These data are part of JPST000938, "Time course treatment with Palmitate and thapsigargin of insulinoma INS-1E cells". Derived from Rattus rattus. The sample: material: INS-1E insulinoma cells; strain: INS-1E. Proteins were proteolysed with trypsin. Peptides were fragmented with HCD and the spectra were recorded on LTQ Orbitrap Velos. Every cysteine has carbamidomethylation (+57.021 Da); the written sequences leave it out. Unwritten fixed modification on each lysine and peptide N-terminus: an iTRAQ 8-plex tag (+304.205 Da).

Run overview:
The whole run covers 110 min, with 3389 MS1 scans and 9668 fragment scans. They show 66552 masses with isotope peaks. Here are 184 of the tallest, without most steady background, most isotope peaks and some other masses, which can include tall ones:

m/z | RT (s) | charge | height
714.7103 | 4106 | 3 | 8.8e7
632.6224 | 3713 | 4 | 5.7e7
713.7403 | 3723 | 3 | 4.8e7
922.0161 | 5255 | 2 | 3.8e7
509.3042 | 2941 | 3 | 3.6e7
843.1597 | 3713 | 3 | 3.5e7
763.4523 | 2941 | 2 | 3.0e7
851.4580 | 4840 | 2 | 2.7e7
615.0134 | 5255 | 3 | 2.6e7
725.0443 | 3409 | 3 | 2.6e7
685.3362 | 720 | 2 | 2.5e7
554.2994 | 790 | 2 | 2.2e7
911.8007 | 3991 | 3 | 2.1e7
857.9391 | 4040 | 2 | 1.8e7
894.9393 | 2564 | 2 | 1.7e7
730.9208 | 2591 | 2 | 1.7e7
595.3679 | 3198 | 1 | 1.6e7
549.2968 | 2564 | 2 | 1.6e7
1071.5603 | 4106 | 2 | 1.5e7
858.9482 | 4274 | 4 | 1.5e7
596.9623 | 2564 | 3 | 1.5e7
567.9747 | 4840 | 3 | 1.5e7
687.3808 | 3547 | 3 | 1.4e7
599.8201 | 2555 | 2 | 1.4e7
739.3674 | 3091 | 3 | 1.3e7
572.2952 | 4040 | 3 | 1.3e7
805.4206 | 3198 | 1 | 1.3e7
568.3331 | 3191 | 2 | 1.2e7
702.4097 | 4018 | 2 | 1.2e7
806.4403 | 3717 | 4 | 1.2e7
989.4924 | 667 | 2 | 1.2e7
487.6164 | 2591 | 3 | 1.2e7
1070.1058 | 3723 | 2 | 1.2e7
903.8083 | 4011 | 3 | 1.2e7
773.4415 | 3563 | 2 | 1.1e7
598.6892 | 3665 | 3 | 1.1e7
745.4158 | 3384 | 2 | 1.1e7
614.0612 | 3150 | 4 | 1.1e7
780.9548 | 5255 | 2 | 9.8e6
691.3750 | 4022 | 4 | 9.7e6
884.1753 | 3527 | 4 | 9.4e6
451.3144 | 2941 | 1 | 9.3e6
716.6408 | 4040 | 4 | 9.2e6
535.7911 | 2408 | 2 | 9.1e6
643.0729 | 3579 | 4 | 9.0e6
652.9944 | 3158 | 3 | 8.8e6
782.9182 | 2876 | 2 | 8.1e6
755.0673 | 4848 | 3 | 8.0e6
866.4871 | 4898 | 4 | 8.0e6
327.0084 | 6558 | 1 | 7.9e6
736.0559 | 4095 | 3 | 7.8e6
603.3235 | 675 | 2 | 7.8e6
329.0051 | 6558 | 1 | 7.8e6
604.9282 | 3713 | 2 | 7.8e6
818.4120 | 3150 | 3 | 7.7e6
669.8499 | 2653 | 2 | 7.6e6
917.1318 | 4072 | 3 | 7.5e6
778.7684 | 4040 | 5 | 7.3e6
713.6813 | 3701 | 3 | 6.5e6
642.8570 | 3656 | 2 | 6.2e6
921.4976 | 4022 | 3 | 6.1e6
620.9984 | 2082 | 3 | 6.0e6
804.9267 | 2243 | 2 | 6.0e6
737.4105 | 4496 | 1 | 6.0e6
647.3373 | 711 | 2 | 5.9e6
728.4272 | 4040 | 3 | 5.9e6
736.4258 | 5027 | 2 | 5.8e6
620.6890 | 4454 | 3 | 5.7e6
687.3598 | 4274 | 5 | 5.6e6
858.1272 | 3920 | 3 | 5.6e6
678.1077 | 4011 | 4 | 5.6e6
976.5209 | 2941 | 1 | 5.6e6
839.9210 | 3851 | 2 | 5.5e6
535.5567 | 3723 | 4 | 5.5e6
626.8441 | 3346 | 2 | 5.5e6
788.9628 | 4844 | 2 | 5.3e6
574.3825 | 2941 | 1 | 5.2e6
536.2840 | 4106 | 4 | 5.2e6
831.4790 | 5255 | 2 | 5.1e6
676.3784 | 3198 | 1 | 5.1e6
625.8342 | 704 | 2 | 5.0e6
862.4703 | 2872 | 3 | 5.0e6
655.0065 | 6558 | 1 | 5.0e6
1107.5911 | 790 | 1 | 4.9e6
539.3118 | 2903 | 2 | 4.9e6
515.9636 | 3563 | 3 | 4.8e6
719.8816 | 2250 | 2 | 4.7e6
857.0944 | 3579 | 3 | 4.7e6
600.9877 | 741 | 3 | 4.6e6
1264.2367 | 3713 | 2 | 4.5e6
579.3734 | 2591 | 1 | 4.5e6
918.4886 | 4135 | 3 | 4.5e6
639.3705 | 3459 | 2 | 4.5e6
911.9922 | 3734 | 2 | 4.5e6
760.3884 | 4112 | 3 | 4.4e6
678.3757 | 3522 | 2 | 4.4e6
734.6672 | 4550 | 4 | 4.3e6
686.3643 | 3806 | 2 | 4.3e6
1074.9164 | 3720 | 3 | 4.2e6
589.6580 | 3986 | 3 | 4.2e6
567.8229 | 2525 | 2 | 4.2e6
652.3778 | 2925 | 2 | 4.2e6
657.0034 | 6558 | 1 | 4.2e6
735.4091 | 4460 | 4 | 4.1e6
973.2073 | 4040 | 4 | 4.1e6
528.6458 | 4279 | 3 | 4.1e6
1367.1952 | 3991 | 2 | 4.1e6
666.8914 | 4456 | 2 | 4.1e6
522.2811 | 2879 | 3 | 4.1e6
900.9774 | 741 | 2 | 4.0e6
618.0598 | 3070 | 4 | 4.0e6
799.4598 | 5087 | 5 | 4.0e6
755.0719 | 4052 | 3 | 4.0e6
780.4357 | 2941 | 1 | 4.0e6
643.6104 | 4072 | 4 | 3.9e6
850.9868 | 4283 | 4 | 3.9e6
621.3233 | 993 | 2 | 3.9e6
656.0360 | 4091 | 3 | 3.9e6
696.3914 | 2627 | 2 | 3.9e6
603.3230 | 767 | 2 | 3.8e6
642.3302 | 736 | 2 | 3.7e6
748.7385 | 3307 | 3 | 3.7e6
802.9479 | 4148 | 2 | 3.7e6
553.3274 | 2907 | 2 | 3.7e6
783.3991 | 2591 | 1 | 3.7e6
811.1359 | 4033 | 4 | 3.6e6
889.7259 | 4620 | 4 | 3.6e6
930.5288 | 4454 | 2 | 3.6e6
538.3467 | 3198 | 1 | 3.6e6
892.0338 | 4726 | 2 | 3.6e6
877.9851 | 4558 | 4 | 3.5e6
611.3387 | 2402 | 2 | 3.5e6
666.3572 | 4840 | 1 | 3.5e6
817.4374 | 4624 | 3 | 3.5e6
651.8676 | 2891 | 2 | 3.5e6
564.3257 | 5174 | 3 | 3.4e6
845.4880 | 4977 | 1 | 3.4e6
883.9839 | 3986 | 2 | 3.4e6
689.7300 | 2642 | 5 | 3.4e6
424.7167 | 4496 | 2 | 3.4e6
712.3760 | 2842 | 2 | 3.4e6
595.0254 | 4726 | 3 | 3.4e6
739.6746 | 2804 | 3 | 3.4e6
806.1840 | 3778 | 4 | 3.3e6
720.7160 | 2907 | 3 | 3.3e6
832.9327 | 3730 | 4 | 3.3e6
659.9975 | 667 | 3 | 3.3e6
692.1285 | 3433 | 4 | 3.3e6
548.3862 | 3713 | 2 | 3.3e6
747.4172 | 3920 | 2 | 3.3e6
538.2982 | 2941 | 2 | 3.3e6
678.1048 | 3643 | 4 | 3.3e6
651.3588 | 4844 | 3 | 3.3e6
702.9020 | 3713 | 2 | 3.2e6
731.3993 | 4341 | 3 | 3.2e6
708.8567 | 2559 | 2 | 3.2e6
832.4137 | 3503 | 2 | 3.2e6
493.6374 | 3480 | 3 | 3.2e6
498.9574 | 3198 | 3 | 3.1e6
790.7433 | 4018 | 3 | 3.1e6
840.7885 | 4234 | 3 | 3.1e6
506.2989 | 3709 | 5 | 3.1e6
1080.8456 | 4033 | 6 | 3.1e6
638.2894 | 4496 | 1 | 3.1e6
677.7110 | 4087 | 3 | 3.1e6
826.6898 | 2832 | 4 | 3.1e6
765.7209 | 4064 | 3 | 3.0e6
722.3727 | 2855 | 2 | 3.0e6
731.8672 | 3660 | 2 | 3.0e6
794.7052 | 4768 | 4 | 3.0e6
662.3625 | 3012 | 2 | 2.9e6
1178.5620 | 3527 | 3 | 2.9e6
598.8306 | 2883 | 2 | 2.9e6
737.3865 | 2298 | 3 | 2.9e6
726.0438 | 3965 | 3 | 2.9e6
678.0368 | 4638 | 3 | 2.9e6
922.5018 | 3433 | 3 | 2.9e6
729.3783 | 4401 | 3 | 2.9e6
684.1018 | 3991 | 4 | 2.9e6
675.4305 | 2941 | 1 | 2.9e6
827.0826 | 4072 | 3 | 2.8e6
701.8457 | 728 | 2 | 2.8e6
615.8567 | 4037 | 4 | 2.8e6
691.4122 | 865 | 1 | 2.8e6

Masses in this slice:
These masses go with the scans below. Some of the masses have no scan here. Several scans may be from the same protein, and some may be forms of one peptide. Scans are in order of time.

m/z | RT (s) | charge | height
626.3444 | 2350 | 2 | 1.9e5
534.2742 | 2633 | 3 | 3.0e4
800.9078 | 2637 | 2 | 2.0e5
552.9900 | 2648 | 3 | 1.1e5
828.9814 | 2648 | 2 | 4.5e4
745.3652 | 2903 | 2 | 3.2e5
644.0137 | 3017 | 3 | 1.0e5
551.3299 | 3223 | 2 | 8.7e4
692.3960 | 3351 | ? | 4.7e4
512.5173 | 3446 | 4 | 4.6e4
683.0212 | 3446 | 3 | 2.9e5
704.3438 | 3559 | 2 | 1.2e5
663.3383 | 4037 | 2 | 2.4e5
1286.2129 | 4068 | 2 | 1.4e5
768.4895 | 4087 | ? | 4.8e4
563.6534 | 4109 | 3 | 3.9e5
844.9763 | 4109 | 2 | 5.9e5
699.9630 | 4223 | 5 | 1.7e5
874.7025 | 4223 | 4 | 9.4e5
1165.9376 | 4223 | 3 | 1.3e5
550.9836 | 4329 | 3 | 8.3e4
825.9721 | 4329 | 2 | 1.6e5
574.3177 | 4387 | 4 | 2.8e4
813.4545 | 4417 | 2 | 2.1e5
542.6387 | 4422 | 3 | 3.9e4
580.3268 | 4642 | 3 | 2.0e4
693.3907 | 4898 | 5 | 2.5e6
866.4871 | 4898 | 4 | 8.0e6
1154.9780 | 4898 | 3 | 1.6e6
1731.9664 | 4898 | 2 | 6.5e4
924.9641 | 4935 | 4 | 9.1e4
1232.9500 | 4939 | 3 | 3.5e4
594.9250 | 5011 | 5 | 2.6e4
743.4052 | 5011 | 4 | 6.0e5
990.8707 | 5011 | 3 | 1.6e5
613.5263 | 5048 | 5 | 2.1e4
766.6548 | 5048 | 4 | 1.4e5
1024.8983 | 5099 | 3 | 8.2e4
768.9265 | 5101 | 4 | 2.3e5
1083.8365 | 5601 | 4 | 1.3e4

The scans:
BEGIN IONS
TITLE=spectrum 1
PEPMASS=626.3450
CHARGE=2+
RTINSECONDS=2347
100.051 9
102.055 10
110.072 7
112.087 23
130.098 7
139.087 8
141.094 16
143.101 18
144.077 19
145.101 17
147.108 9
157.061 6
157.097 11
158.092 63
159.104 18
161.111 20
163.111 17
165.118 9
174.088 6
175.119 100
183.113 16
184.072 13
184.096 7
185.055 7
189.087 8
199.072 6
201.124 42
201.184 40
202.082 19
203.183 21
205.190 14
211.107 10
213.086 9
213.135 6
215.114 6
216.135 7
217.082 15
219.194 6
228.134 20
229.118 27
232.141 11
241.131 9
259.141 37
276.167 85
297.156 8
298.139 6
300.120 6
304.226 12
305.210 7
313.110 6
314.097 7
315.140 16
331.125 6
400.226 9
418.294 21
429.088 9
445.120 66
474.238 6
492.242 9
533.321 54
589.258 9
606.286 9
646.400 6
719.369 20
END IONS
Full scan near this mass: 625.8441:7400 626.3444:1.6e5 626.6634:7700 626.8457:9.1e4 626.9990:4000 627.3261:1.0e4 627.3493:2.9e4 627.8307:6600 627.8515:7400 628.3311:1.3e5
Assigned peaks: y1 (175.119), y2 (276.167), y1-17 (158.092), b2 (533.321), y2-17 (259.141), immonium R-17 (112.087), b1 (418.294), y6 (719.369), immonium E (102.055), y5 (606.286), y5-17 (589.258), y4 (492.242), tag ion (305.210), int. NSE (331.125), y4-18 (474.238), b3 (646.400), int. NSE-18 (313.110)
Top hit: LDLNSETR [very high]
Protein: Protein deacetylase HDAC6 (Hdac6, A0A8I6GM68, Rattus norvegicus)

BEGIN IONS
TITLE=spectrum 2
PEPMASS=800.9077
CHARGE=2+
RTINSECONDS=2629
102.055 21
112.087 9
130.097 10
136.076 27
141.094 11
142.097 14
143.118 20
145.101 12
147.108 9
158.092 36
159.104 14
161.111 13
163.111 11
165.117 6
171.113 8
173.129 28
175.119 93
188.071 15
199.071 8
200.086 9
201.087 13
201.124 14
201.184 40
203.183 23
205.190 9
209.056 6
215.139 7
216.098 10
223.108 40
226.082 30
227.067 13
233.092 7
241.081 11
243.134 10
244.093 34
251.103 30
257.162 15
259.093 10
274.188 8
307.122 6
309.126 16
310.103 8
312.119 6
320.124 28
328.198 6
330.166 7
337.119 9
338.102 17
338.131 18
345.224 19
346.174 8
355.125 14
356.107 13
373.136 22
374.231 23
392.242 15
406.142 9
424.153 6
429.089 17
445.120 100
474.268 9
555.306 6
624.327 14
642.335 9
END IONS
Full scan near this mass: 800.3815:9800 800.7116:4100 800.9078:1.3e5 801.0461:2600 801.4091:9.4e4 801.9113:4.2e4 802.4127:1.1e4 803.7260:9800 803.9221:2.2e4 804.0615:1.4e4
Assigned peaks: y1 (175.119), y1-17 (158.092), immonium Y (136.076), int. ENE (373.136), immonium E (102.055), y3 (345.224), y2-17 (257.162), b1 (392.242), int. ENE-18 (355.125), b3-18 (624.327), immonium R-17 (112.087), b3 (642.335), y4 (474.268), y2 (274.188), int. SLE (330.166), b2 (555.306), y3-17 (328.198)
Top hit: SYSLENEEAVR [very high]
Protein: Kelch-like protein 11 (Klhl11, D3ZPJ1, Rattus norvegicus)

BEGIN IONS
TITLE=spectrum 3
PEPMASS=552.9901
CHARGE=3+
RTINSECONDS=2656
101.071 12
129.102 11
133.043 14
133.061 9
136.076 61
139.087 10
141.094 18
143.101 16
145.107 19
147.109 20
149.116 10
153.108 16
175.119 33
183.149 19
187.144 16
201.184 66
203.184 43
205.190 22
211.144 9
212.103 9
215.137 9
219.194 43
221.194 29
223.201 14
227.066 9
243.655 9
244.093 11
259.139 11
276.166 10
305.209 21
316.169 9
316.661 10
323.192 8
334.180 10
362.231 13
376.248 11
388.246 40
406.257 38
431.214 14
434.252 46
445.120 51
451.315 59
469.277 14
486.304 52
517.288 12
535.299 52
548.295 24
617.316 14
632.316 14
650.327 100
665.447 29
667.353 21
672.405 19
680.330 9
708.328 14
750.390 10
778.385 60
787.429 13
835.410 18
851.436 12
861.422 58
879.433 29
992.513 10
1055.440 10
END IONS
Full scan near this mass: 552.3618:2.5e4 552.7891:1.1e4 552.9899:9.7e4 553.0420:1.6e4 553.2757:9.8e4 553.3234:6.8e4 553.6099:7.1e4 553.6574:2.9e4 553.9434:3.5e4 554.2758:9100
Assigned peaks: b3 (650.327), b4 (778.385), y1 (451.315), b5-18 (861.422), b2 (535.299), b1 (406.257), b5 (879.433), y3 (665.447), tag ion (305.209), b3-18 (632.316), b2-18 (517.288), a5 (851.436), immonium Q (101.071), a4 (750.390), b6 (992.513)
Top hit: TEDQTLITK [very high]
Protein: Cleavage stimulation factor subunit 3 (Cstf3, F1M4W7, Rattus norvegicus)
Probable second peptide in the scan: ENCYDSVPITR/3 at m/z 553.28, with y1 (175.119), y2 (276.166), y4 (486.304), b2 (548.295), y6 (672.405), b3 (708.328), y7 (787.429)

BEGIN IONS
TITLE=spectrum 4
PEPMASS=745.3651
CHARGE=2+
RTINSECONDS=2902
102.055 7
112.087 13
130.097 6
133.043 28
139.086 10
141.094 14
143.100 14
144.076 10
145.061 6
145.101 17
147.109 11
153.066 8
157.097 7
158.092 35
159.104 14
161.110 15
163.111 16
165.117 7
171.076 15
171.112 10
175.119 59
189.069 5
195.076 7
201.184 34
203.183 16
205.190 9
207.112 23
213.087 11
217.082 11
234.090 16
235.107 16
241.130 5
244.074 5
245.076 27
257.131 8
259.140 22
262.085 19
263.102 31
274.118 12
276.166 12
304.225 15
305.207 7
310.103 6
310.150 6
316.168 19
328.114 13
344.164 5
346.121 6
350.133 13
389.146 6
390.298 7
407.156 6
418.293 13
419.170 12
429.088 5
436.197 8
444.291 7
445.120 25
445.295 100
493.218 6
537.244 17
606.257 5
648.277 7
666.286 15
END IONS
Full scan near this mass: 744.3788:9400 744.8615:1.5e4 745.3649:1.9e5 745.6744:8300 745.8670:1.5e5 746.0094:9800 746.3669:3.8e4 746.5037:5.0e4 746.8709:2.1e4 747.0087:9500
Assigned peaks: y1 (175.119), y1-17 (158.092), immonium C(cam) (133.043), y2-17 (259.140), y4 (537.244), y5 (666.286), int. DET-18 (328.114), b1 (418.293), int. SFD (350.133), immonium R-17 (112.087), y2 (276.166), y3-17 (419.170), y3 (436.197), y5-18 (648.277), immonium E (102.055), tag ion (305.207), a1 (390.298), int. GSFD (407.156), int. DET (346.121)
Top hit: IGSFDETCTR [very high]
Protein: 3-phosphoinositide-dependent protein kinase 1 (Pdpk1, O55173, Rattus norvegicus)

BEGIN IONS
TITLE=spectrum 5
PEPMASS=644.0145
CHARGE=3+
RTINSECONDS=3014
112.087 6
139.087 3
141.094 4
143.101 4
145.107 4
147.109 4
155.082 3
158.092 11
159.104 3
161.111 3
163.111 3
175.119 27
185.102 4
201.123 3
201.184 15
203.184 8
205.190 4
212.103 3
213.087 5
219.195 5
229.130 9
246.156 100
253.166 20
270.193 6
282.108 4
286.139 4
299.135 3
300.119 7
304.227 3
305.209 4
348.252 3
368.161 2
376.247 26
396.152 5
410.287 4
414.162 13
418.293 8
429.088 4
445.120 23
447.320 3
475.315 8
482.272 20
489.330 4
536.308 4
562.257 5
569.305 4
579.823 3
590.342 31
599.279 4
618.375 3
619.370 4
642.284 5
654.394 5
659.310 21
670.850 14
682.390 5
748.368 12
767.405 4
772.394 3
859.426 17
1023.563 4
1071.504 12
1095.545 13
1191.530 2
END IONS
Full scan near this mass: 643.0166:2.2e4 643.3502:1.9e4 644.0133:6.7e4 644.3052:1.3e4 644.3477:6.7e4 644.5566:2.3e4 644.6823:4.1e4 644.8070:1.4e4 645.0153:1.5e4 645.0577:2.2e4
Assigned peaks: y2 (246.156), b3 (590.342), y1 (175.119), b1 (376.247), y7 (659.310), int. DIRP (482.272), y9 (859.426), y13^2 (670.850), int. PGGSD (414.162), y11 (1071.504), y1-17 (158.092), y2-17 (229.130), b2 (475.315), int. PDS (300.119), int. IR (270.193), immonium R-17 (112.087), y6 (562.257), y7-17 (642.284), int. PD (213.087), b7^2 (536.308), tag ion (305.209), int. PDS-18 (282.108), int. PG (155.082), int. PGG (212.103), b8^2 (579.823), a2 (447.320), int. SL (201.123), y8 (772.394), int. PGGS (299.135), a1 (348.252)
Top hit: AVDIRPDSLPGGSDAR [very high]
Protein: Similar to human chromosome 1 open reading frame 122 (C5h1orf122, A0ABK0LUK5, Rattus norvegicus)

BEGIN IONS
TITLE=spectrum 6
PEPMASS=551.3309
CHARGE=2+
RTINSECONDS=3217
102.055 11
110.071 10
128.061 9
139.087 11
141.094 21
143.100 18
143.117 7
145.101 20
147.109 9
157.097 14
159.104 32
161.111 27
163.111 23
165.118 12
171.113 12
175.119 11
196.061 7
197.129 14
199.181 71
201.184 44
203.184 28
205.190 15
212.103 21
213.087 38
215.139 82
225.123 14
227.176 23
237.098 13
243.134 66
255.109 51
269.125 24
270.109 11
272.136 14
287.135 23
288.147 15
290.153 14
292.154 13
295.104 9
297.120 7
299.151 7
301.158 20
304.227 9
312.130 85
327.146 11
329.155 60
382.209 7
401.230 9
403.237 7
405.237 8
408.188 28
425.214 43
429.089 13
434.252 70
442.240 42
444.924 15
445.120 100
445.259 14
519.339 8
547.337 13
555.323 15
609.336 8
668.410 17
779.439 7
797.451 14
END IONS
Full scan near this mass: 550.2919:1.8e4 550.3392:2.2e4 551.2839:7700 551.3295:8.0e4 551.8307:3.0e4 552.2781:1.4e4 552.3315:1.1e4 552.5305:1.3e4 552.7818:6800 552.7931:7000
Assigned peaks: nothing assigned
Top hit: unidentified

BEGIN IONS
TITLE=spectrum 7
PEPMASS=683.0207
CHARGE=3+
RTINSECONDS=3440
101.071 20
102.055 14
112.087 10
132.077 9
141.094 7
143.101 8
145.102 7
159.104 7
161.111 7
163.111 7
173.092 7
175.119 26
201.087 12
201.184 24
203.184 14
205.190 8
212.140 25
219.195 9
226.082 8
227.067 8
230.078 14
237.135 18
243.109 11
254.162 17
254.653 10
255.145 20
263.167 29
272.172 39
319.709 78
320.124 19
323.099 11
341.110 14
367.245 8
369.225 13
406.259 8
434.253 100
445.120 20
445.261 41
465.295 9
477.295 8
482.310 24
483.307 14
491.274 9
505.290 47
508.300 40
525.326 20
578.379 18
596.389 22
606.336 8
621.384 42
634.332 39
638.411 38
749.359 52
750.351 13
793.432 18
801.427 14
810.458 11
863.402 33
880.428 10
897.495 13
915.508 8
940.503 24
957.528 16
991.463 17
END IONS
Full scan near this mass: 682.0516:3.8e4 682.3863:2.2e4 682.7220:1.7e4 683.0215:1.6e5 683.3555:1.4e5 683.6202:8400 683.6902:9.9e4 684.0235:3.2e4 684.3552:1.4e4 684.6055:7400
Assigned peaks: b1 (434.253), y5^2 (319.709), b4 (749.359), b2 (505.290), y5-17 (621.384), y4-17 (508.300), b3 (634.332), y2 (272.172), y5 (638.411), b5 (863.402), y4^2 (263.167), y1 (175.119), y8-17 (940.503), y4 (525.326), y2-17 (255.145), immonium Q (101.071), int. FGD (320.124), y7-17 (793.432), b6 (991.463), y2-18 (254.162), y8 (957.528), int. DN (230.078), immonium E (102.055), b4 M+1 (750.351), int. AE (201.087), int. NQ (243.109), y7 (810.458), y4-17^2 (254.653), immonium R-17 (112.087), int. LPR (367.245), a3 (606.336), a1 (406.259), a2 (477.295), int. AE-28 (173.092)
Top hit: EAEDNQVFGDLPRPR [very high]
Protein: AKT1 substrate 1 (Proline-rich) (Predicted), isoform CRA_e (Akt1s1_predicted, A6JAT0, Rattus norvegicus)

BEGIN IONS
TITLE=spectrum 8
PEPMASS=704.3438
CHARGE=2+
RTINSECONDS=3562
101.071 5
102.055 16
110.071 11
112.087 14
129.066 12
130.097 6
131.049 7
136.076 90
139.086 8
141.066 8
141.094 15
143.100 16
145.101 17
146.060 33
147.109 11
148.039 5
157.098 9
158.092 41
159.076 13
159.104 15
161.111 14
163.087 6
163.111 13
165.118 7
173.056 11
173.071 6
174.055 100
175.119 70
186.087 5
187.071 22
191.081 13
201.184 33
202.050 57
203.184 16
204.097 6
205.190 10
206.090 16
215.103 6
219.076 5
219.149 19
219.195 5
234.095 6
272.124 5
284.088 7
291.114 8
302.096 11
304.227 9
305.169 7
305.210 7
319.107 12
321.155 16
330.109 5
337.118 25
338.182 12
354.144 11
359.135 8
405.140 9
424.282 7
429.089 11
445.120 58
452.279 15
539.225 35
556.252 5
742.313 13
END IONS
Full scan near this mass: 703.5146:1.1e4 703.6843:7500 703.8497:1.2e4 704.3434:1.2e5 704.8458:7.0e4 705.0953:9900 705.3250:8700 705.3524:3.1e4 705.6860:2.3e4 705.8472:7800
Assigned peaks: nothing assigned
Top hit: unassigned

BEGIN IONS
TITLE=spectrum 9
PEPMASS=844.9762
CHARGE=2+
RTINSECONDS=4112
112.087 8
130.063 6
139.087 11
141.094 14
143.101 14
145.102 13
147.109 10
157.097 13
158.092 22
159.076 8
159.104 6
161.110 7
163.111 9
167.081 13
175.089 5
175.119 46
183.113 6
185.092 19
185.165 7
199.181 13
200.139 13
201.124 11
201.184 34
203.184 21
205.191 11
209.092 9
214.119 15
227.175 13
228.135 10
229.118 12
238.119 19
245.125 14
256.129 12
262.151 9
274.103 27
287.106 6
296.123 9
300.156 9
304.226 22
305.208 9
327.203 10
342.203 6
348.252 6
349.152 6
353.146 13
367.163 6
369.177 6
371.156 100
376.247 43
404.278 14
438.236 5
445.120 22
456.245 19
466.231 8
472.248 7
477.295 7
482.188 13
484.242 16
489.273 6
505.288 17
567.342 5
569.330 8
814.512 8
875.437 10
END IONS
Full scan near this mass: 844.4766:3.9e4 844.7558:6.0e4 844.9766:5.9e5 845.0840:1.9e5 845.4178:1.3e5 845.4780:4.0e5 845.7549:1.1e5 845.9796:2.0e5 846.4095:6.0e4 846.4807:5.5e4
Assigned peaks: int. PSAD (371.156), y1 (175.119), b1 (376.247), int. SAD (274.103), y1-17 (158.092), int. PSA-18 (238.119), b2 (505.288), int. PSADL (484.242), y2-17 (245.125), int. PSA (256.129), int. LVN (327.203), b6 (875.437), tag ion (305.208), int. ADL (300.156), y2 (262.151), y7 (814.512), immonium R-17 (112.087), a2 (477.295), y4-17 (472.248), a1 (348.252), y6-18^2 (342.203), y4 (489.273)
Top hit: AEPSADLLVNLSR [very high]
Protein: Single Ig IL-1-related receptor (Sigirr, Q4V892, Rattus norvegicus)

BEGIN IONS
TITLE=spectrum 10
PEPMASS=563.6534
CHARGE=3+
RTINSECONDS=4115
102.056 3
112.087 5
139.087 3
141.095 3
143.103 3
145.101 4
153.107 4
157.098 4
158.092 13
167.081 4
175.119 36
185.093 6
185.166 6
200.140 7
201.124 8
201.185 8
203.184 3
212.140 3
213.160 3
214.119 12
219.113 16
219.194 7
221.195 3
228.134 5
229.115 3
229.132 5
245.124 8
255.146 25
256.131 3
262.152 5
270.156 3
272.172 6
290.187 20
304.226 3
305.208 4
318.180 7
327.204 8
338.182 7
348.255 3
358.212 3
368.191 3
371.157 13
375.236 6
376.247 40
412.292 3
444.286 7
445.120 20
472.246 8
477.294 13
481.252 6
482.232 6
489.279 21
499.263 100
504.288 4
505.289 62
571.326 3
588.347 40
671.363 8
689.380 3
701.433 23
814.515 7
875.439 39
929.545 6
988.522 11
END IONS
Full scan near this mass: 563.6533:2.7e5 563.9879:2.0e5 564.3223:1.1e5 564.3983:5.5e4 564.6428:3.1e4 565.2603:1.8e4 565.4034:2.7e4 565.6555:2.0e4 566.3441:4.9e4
The same neutral mass as scan 9, in a different charge state and at about the same time. Recurring here: that scan's b1, b2, b6, y1, y2, y4 and y7.
Assigned peaks: b2 (505.289), y5 (588.347), b1 (376.247), b6 (875.439), y1 (175.119), y6 (701.433), y4 (489.279), a2 (477.294), y1-17 (158.092), int. PSAD (371.157), int. VN (214.119), b7 (988.522), int. LVN (327.204), y2-17 (245.124), int. LS (201.124), y4-17 (472.246), b4-18 (671.363), int. NL-28 (200.140), y7 (814.515), y3 (375.236), int. LV-28 (185.166), int. PS (185.093), y8 (929.545), immonium R-17 (112.087), y2 (262.152), int. NL (228.134), tag ion (305.208), int. PS-18 (167.081), int. PS-28 (157.098), b4 (689.380), a1 (348.255), y3-17 (358.212), immonium E (102.056), int. DL (229.115), int. LV (213.160), y5-17 (571.326), int. PSA (256.131)
Top hit: AEPSADLLVNLSR [very high]
Protein: Single Ig IL-1-related receptor (Sigirr, Q4V892, Rattus norvegicus)

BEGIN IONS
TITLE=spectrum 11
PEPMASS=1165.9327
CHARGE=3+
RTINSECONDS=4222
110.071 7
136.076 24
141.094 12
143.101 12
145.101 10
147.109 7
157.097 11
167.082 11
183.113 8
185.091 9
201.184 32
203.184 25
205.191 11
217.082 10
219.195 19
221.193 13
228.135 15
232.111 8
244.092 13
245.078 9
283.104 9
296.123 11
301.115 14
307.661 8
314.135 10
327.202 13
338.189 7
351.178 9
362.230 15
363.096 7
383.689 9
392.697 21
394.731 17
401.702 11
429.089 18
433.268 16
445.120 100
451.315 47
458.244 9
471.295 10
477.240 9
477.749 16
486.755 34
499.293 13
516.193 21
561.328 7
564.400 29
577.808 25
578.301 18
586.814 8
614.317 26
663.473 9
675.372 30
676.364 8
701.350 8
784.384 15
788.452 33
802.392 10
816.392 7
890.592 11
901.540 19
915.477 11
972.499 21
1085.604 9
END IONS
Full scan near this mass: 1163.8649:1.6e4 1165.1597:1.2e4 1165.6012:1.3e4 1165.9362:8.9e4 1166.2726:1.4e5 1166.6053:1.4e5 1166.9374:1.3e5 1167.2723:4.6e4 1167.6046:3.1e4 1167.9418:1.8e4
Assigned peaks: y1 (451.315), b7^2 (486.755), y2 (564.400), b3 (614.317), b9-18^2 (577.808), b5-18^2 (392.697), int. PSESD (516.193), b7 (972.499), b9-18^2 M+1 (578.301), b7-18^2 (477.749), b5-18 (784.384), b1 (362.230), int. NEG (301.115), b2 (499.293), int. VVQ (327.202), int. PSE-18 (296.123), b5^2 (401.702), y5 (890.592), b6 (915.477), int. PSE (314.135), a2 (471.295), b5 (802.392), int. NEG-18 (283.104), y3 (663.473), b4^2 (351.178), b6^2 (458.244), b3^2 (307.661), b4 (701.350), b9^2 (586.814), immonium H (110.071), int. SDC (363.096)
Top hit: GHDSTLGLSLNEGM(+15.99)PSESDCVVVQVLK [very high]
Protein: Fatty-acid amide hydrolase 1 (Faah, P97612, Rattus norvegicus)

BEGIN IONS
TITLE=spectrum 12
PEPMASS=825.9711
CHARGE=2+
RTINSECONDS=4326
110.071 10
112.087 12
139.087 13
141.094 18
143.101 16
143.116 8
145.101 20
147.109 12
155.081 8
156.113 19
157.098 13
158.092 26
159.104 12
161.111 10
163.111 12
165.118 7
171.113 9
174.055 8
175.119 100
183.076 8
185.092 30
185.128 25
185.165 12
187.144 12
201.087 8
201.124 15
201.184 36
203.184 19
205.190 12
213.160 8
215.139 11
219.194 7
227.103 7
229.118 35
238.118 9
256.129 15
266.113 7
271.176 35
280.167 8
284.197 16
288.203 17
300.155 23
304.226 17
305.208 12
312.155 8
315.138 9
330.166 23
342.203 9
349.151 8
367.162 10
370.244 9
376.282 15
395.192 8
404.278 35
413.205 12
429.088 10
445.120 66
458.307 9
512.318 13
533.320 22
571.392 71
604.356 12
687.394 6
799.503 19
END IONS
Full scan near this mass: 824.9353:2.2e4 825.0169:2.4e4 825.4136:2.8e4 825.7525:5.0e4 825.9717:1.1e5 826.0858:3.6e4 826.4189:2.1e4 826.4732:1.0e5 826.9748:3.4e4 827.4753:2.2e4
Assigned peaks: y1 (175.119), y5 (571.392), y2-17 (271.176), b1 (404.278), y1-17 (158.092), int. DLA (300.155), int. TLD (330.166), b2 (533.320), y7 (799.503), y2 (288.203), int. LAV (284.197), a1 (376.282), immonium R-17 (112.087), tag ion (305.208), b3 (604.356), y4 (458.307), y3-17 (370.244), int. LDL (342.203), int. TLD-18 (312.155), b4-64 (687.394)
Top hit: VEAM(+15.99)TLDLAVLR [very high]
Protein: WW domain-containing oxidoreductase (AABR07043897.1, A0ABK0L3D1, Rattus norvegicus)

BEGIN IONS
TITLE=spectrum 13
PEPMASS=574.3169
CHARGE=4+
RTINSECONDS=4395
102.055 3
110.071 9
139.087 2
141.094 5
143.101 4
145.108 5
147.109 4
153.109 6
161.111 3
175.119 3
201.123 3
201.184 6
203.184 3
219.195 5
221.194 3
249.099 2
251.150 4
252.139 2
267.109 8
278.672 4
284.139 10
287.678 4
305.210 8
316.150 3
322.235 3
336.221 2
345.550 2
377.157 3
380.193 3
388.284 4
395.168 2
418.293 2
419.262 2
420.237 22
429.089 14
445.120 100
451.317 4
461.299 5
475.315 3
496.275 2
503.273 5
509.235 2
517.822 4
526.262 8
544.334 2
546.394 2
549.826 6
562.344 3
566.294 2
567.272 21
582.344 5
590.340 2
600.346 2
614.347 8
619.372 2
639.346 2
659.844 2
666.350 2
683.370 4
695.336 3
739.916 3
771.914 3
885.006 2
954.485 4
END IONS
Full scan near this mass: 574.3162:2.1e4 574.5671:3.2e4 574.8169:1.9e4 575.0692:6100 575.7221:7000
Assigned peaks: b1 (420.237), b2 (567.272), immonium H (110.071), tag ion (305.210), b5^2 (614.347), y4 (526.262), b4^2 (549.826), b2-64 (503.273), y8 (954.485), b8^2 (771.914), immonium E (102.055), int. IHE (380.193), int. LSD (316.150), int. HEQ-18 (377.157), y4-17 (509.235), b3 (666.350), y5 (639.346), b10^2 (885.006), int. HEQ (395.168)
Top hit: DM(+15.99)VKELSDIIHEQI [moderate]; alternatively DM(+15.99)VKELSDIIHEQL [very low]
Mass alone cannot separate the I and L versions.
Protein: Dedicator of cytokinesis 11 (Dock11, A0A0G2JV16, Rattus norvegicus)

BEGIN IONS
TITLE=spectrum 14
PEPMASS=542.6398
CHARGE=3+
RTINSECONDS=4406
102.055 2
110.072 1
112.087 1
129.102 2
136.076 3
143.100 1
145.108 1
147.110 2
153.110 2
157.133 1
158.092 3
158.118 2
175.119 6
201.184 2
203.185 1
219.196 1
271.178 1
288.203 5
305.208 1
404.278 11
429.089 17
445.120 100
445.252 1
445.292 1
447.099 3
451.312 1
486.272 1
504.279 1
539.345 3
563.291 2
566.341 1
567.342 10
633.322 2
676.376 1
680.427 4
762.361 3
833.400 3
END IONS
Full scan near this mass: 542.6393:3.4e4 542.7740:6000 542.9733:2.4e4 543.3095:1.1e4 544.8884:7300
Assigned peaks: b1 (404.278), b2 (567.342), y1 (175.119), y2 (288.203), b3 (680.427), y7 (833.400), immonium Y (136.076), y6 (762.361), a2 (539.345), y1-17 (158.092), y5 (633.322), immonium E (102.055), tag ion (305.208), immonium R-17 (112.087), y4-18 (486.272), y2-17 (271.178), y4 (504.279)
Top hit: VYIIAEESELR [very high]
Protein: DNA helicase B (Helb, D4AAN8, Rattus norvegicus)

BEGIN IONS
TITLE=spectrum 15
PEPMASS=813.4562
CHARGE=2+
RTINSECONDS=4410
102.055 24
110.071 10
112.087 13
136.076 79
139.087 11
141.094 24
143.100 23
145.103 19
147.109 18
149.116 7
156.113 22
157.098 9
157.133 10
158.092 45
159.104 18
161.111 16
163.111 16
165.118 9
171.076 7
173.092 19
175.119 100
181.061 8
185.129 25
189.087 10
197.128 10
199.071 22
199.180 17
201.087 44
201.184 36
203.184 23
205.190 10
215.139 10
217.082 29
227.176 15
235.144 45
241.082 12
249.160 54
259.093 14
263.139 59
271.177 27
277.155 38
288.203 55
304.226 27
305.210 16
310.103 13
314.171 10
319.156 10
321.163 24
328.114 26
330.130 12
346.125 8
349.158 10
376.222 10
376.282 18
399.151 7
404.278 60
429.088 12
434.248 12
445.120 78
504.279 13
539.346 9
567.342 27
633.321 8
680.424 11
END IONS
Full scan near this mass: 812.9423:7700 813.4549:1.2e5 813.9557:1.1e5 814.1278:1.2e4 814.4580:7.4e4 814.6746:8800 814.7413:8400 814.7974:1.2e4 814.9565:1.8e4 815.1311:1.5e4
Same neutral mass as scan 14, in a different charge state and at about the same time. The peaks in common include that scan's b1, b2, b3, y1, y2, y4 and y5.
Assigned peaks: y1 (175.119), immonium Y (136.076), b1 (404.278), y2 (288.203), y1-17 (158.092), y2-17 (271.177), b2 (567.342), int. EES-18 (328.114), immonium E (102.055), a1 (376.282), tag ion (305.210), immonium R-17 (112.087), y4 (504.279), int. AEE (330.130), b3 (680.424), int. IAE (314.171), a2 (539.346), y5 (633.321), int. EES (346.125)
Top hit: VYIIAEESELR [very high]
Protein: DNA helicase B (Helb, D4AAN8, Rattus norvegicus)

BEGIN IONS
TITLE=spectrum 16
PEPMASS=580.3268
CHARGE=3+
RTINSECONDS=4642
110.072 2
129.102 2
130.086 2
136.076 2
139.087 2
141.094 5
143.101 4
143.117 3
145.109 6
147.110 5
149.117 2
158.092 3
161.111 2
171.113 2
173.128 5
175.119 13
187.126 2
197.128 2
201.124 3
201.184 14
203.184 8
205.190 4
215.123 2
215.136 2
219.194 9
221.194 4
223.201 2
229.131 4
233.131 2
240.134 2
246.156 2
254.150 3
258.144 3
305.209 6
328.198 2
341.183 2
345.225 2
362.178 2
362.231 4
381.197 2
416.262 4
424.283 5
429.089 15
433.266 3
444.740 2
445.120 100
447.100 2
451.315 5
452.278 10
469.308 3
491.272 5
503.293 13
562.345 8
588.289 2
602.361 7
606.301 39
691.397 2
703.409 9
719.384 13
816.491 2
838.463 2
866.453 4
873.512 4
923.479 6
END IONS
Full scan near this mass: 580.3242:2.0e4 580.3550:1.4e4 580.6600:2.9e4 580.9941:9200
Assigned peaks: b3 (606.301), b4 (719.384), y1 (175.119), y5 (503.293), y7 (703.409), y6 (602.361), b6 (923.479), tag ion (305.209), b2 (491.272), y9 (873.512), y2-17 (229.131), b1 (362.231), b5 (866.453), y4 (416.262), int. VSA (258.144), y1-17 (158.092), a5 (838.463), a4 (691.397), int. VSA-18 (240.134), y3-17 (328.198), y2 (246.156), y3 (345.225), y8 (816.491), b3-18 (588.289)
Top hit: GEDLFGLTVSAVAR [very high]
Protein: [histone H3]-lysine(4) N-methyltransferase (Kmt2c, A0ABK0LYY3, Rattus norvegicus)

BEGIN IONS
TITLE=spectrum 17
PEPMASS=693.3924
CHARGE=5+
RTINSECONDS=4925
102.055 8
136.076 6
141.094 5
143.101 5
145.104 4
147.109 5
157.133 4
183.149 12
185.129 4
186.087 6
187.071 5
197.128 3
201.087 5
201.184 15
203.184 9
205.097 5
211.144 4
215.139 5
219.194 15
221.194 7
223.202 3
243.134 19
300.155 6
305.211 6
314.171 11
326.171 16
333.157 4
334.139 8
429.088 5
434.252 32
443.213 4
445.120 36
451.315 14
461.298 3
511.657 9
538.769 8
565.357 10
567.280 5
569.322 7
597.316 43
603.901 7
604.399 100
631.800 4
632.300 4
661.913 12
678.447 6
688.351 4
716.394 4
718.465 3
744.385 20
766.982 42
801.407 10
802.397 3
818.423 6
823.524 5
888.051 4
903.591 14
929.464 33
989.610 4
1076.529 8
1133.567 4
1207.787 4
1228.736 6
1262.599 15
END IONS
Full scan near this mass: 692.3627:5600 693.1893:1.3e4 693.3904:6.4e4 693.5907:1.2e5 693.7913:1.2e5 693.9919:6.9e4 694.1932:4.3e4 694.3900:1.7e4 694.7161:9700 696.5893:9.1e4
Assigned peaks: y5^2 (604.399), b2 (597.316), y8^2 (766.982), b5 (929.464), b1 (434.252), b3 (744.385), int. EI (243.134), int. PID (326.171), b8 (1262.599), y1 (451.315), y6^2 (661.913), int. LP-28 (183.149), int. IEA (314.171), b4 (801.407), y2 (565.357), y8^3 (511.657), immonium E (102.055), int. FGE (334.139), b6 (1076.529), a2 (569.322), y3 (678.447), int. GEI (300.155), immonium Y (136.076), tag ion (305.211), int. GQ (186.087), int. EI-28 (215.139), y9^2 (823.524), int. FG (205.097), int. GE (187.071), int. EA (201.087), int. AI (185.129), a3 (716.394), int. LP (211.144), y10^2 (888.051), b7 (1133.567), y5 (1207.787), int. FGQ (333.157), int. EIEA (443.213), int. AI-28 (157.133), b4 M+1 (802.397), y7^2 (718.465)
Top hit: EYFGQFGEIEAIELPIDPKLNK [very high]
Protein: Heterogeneous nuclear ribonucleoprotein A/B (Hnrnpab, A6HE59, Rattus norvegicus)

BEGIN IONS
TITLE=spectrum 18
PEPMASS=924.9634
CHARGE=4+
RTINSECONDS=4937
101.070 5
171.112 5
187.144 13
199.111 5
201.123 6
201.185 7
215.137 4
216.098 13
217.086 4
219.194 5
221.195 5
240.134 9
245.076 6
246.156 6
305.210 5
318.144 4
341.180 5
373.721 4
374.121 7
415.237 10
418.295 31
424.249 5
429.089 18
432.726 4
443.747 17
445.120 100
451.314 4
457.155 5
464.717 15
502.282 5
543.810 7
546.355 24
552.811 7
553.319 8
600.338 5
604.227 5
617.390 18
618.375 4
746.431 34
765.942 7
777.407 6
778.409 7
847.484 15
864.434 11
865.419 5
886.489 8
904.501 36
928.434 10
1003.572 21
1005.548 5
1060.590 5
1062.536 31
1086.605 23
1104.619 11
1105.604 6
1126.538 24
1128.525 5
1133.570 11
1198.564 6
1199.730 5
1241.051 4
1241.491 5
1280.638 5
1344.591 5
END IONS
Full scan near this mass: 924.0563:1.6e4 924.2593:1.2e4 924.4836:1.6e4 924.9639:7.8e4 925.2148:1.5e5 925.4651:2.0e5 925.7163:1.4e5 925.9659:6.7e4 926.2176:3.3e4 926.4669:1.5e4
Assigned peaks: b6 (904.501), b4 (746.431), y10-64 (1062.536), b1 (418.295), y10 (1126.538), b2 (546.355), b8-18 (1086.605), b7 (1003.572), b3 (617.390), y8^2 (464.717), b5 (847.484), b8 (1104.619), y11-64 (1133.570), y8-64 (864.434), y8 (928.434), b6-18 (886.489), int. DEE (374.121), b8 M+1 (1105.604), y2 (246.156), immonium Q (101.070), y12-64 (1280.638), tag ion (305.210), y8-64^2 (432.726)
Top hit: LQAETGVTISQVDEETFSIFAPTPTAM(+15.99)HEAR [high]
Protein: Polyribonucleotide nucleotidyltransferase 1, mitochondrial (Pnpt1, G3V6G7, Rattus norvegicus)

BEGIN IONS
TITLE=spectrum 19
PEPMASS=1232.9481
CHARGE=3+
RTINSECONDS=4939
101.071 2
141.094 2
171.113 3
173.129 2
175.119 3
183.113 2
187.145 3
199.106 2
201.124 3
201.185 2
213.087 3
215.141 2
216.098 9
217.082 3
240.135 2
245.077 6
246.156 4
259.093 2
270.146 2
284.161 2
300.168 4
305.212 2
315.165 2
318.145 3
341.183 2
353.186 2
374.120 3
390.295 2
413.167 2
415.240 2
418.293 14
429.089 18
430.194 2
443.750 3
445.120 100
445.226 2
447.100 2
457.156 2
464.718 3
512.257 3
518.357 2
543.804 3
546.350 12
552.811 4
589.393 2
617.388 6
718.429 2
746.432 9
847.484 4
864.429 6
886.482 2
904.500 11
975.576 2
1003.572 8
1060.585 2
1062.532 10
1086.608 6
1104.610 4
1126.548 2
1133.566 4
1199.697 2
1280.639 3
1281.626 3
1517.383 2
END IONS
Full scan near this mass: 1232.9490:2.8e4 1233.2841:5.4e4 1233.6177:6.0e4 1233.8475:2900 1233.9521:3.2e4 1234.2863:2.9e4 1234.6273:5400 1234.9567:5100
The same neutral mass as scan 18, in a different charge state and at about the same time. Recurring here: scan 18's b3, b4, b5, b6, b7, b8, y2 and y8^2.
Assigned peaks: b1 (418.293), b2 (546.350), b6 (904.500), y10-64 (1062.532), b4 (746.432), b7 (1003.572), b8-18 (1086.608), b3 (617.388), y8-64 (864.429), y11-64 (1133.566), b8 (1104.610), y2 (246.156), b5 (847.484), y4 (512.257), y12-64 (1280.639), int. DEE (374.120), y1 (175.119), y8^2 (464.718), y12-64 M+1 (1281.626), a7 (975.576), b6-18 (886.482), int. QAET (430.194), a1 (390.295), b9-18 (1199.697), a2 (518.357), int. SQV (315.165), int. APT (270.146), immonium Q (101.071), a3 (589.393), tag ion (305.212), a4 (718.429)
Top hit: LQAETGVTISQVDEETFSIFAPTPTAM(+15.99)HEAR [high]
Protein: Polyribonucleotide nucleotidyltransferase 1, mitochondrial (Pnpt1, G3V6G7, Rattus norvegicus)

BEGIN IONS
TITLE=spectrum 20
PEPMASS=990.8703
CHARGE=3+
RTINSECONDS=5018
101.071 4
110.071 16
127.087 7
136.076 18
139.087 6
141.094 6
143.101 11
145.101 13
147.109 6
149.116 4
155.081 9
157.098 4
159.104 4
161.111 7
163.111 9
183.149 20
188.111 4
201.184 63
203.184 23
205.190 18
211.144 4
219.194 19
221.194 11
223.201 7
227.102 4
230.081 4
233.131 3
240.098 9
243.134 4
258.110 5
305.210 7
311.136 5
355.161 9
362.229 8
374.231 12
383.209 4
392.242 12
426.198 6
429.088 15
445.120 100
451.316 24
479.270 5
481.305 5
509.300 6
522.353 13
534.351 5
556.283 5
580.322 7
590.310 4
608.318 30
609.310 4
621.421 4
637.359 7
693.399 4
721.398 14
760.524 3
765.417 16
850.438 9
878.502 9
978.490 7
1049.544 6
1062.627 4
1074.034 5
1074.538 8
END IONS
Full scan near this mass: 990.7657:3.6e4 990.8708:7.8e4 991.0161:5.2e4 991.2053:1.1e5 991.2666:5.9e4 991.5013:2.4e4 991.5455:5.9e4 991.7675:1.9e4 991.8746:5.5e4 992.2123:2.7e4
Assigned peaks: b3 (608.318), y1 (451.316), b4 (721.398), b1 (392.242), b5 (850.438), b17^2 M+1 (1074.538), b6 (978.490), a3 (580.322), tag ion (305.210), b7 (1049.544), y2-64 (534.351), b17^2 (1074.034), b2 (479.270), a4 (693.399), b3-18 (590.310), immonium Q (101.071), y4-64 (760.524)
Top hit: SSEIEQAVQSLDRNGIDLLM(+15.99)K [high]
Protein: Actin-related protein 2/3 complex subunit 5-like protein (Arpc5l, A1L108, Rattus norvegicus)

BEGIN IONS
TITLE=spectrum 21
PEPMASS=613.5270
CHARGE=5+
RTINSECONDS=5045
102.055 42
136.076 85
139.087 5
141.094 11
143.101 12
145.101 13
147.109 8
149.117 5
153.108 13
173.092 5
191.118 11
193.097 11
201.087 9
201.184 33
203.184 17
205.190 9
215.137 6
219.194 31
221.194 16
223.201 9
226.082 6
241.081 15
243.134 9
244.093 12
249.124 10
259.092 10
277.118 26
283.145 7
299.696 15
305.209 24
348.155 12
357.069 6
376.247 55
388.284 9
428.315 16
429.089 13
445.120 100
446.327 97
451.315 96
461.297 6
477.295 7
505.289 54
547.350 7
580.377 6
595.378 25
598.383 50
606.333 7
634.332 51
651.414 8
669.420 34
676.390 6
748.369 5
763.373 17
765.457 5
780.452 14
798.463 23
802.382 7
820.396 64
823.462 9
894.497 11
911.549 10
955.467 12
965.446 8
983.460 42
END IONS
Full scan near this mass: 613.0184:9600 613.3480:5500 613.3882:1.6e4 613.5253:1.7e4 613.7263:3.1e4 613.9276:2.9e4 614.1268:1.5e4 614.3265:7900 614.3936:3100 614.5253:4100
Assigned peaks: y1 (451.315), immonium Y (136.076), b5 (820.396), b1 (376.247), b2 (505.289), b3 (634.332), y2 (598.383), b6 (983.460), immonium E (102.055), y3 (669.420), int. FE (277.118), tag ion (305.209), y4 (798.463), b4 (763.373), y2^2 (299.696), int. EE-18 (241.081), y4-18 (780.452), int. FEA (348.155), a6 (955.467), int. NE (244.093), int. FE-28 (249.124), int. EE (259.092), y5 (911.549), int. EL (243.134), int. FKNE (823.462), int. EA (201.087), y3-18 (651.414), b6-18 (965.446), a3 (606.333), a2 (477.295), b5-18 (802.382), int. KN (547.350), int. KNE (676.390), y2-18 (580.377), int. NE-18 (226.082), int. EL-28 (215.137), int. EA-28 (173.092), int. AFKN (765.457)
Top hit: AEEEGYFEAFKNELEAFK [very high]
Protein: Hsp90 co-chaperone Cdc37-like 1 (Cdc37l1, Q5XIC3, Rattus norvegicus)

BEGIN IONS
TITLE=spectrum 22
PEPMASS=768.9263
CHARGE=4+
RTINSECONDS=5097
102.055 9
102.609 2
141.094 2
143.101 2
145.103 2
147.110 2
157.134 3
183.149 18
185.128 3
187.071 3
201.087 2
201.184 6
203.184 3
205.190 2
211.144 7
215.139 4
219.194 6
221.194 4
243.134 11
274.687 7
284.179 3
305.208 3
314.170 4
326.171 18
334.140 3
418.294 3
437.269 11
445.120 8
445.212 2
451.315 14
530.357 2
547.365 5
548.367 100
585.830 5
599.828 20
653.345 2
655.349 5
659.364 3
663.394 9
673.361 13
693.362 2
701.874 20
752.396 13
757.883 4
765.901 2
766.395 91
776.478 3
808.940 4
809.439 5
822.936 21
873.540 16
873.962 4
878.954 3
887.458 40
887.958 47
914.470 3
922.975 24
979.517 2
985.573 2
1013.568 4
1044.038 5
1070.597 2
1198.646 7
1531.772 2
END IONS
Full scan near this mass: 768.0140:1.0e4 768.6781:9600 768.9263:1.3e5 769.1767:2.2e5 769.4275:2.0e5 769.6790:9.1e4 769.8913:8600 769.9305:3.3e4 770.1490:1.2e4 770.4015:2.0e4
Assigned peaks: y2 (548.367), b10^2 (766.395), b12^2 M+1 (887.958), b12^2 (887.458), b13^2 (922.975), b11^2 (822.936), b7^2 (599.828), b9^2 (701.874), int. LP-28 (183.149), int. PID (326.171), y5 (873.540), y1 (451.315), b8^2 (673.361), int. EI (243.134), y5^2 (437.269), y3 (663.394), immonium E (102.055), int. LP (211.144), b7 (1198.646), y2^2 (274.687), b15^2 (1044.038), int. IEA (314.170), b5 (1013.568), int. EI-28 (215.139), b10-17^2 (757.883), b1 (418.294), int. AI-28 (157.134), b12-17^2 (878.954), int. FGE (334.140), tag ion (305.208), int. AI (185.128), int. GE (187.071), b13-17^2 (914.470), y4 (776.478), int. EA (201.087), b14^2 (979.517), b10 (1531.772), y2-18 (530.357), b9-17^2 (693.362), b6 (1070.597), a5 (985.573)
Top hit: IREYFGQFGEIEAIELPIDPK [very high]
Protein: Heterogeneous nuclear ribonucleoprotein A/B (Hnrnpab, A6HE59, Rattus norvegicus)

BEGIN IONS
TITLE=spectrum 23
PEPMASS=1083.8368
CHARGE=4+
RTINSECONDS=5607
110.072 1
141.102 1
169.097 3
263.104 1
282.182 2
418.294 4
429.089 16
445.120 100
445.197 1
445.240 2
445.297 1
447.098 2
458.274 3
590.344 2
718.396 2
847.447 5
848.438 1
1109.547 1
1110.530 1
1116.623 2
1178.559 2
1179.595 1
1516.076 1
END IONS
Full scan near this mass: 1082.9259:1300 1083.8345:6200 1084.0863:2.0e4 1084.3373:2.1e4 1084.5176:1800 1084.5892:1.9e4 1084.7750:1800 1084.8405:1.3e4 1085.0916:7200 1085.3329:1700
Assigned peaks: b5 (847.447), b1 (418.294), y4 (458.274), b8-18 (1178.559), b3 (590.344), b4 (718.396), y10 (1116.623), b5 M+1 (848.438), b7 (1109.547), immonium H (110.072)
Top hit: IGDQEFDSLPALLEFYKIHYLDTTTLIEPVSR [low]
Protein: Adapter molecule crk (Crk, Q63768, Rattus norvegicus), if the peptide is right

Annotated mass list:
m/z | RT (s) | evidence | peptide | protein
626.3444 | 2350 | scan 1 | LDLNSETR | Hdac6
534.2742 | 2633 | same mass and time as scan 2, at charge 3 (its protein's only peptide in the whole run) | SYSLENEEAVR | Klhl11 (rests on one peptide)
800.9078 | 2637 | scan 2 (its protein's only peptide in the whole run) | SYSLENEEAVR | Klhl11 (rests on one peptide)
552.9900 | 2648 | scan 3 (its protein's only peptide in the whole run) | TEDQTLITK | Cstf3 (rests on one peptide)
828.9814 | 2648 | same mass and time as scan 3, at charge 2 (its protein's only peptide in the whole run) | TEDQTLITK | Cstf3 (rests on one peptide)
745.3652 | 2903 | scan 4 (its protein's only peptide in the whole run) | IGSFDETCTR | Pdpk1 (rests on one peptide)
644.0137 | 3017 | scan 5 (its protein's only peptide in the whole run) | AVDIRPDSLPGGSDAR | C5h1orf122 (rests on one peptide)
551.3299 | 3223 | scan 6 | unknown | -
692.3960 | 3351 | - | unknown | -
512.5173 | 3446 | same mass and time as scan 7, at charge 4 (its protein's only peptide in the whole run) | EAEDNQVFGDLPRPR | AKT1 substrate 1 (Proline-rich) (Predicted), isoform CRA_e (A6JAT0) (rests on one peptide)
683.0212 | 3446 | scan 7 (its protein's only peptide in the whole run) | EAEDNQVFGDLPRPR | AKT1 substrate 1 (Proline-rich) (Predicted), isoform CRA_e (A6JAT0) (rests on one peptide)
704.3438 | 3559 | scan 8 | unknown | -
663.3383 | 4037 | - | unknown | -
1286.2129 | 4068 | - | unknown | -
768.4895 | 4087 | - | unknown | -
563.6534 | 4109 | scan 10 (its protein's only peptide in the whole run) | AEPSADLLVNLSR | Sigirr (rests on one peptide)
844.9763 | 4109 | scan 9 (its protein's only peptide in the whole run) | AEPSADLLVNLSR | Sigirr (rests on one peptide)
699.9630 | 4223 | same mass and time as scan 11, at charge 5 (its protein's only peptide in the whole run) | GHDSTLGLSLNEGM(+15.99)PSESDCVVVQVLK | Faah (rests on one peptide)
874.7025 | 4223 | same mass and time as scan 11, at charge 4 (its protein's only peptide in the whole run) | GHDSTLGLSLNEGM(+15.99)PSESDCVVVQVLK | Faah (rests on one peptide)
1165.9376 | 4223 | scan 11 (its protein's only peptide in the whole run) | GHDSTLGLSLNEGM(+15.99)PSESDCVVVQVLK | Faah (rests on one peptide)
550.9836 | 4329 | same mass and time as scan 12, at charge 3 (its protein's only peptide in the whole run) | VEAM(+15.99)TLDLAVLR | WW domain-containing oxidoreductase (A0ABK0L3D1) (rests on one peptide)
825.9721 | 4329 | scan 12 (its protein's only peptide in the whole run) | VEAM(+15.99)TLDLAVLR | WW domain-containing oxidoreductase (A0ABK0L3D1) (rests on one peptide)
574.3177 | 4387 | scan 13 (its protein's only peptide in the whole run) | DM(+15.99)VKELSDIIHEQI (I or L uncertain) | Dock11 (rests on one peptide)
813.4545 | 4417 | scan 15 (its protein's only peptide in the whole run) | VYIIAEESELR | Helb (rests on one peptide)
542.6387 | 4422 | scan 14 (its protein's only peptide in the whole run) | VYIIAEESELR | Helb (rests on one peptide)
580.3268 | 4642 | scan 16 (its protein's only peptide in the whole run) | GEDLFGLTVSAVAR | Kmt2c (rests on one peptide)
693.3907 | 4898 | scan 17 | EYFGQFGEIEAIELPIDPKLNK | Hnrnpab
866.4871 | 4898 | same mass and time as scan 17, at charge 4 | EYFGQFGEIEAIELPIDPKLNK | Hnrnpab
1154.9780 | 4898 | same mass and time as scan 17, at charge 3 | EYFGQFGEIEAIELPIDPKLNK | Hnrnpab
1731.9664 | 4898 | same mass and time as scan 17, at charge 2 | EYFGQFGEIEAIELPIDPKLNK | Hnrnpab
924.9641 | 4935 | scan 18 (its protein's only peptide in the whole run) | LQAETGVTISQVDEETFSIFAPTPTAM(+15.99)HEAR | Pnpt1 (rests on one peptide)
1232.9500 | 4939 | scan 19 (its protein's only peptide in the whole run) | LQAETGVTISQVDEETFSIFAPTPTAM(+15.99)HEAR | Pnpt1 (rests on one peptide)
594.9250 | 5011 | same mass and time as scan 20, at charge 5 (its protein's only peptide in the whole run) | SSEIEQAVQSLDRNGIDLLM(+15.99)K | Arpc5l (rests on one peptide)
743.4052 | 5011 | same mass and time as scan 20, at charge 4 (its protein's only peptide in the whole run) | SSEIEQAVQSLDRNGIDLLM(+15.99)K | Arpc5l (rests on one peptide)
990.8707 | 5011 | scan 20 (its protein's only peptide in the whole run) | SSEIEQAVQSLDRNGIDLLM(+15.99)K | Arpc5l (rests on one peptide)
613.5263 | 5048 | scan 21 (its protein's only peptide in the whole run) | AEEEGYFEAFKNELEAFK | Cdc37l1 (rests on one peptide)
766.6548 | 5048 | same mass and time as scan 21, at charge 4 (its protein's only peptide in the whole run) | AEEEGYFEAFKNELEAFK | Cdc37l1 (rests on one peptide)
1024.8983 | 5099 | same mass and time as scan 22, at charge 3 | IREYFGQFGEIEAIELPIDPK | Hnrnpab
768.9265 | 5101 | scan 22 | IREYFGQFGEIEAIELPIDPK | Hnrnpab
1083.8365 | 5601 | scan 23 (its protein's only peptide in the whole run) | IGDQEFDSLPALLEFYKIHYLDTTTLIEPVSR (uncertain) | Crk, if the peptide is right (rests on one peptide)

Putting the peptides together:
- Scans 17 and 22: 2 peptides of Heterogeneous nuclear ribonucleoprotein A/B (Hnrnpab, A6HE59, Rattus norvegicus). These scans cover residues 175-198 of its 332 residues.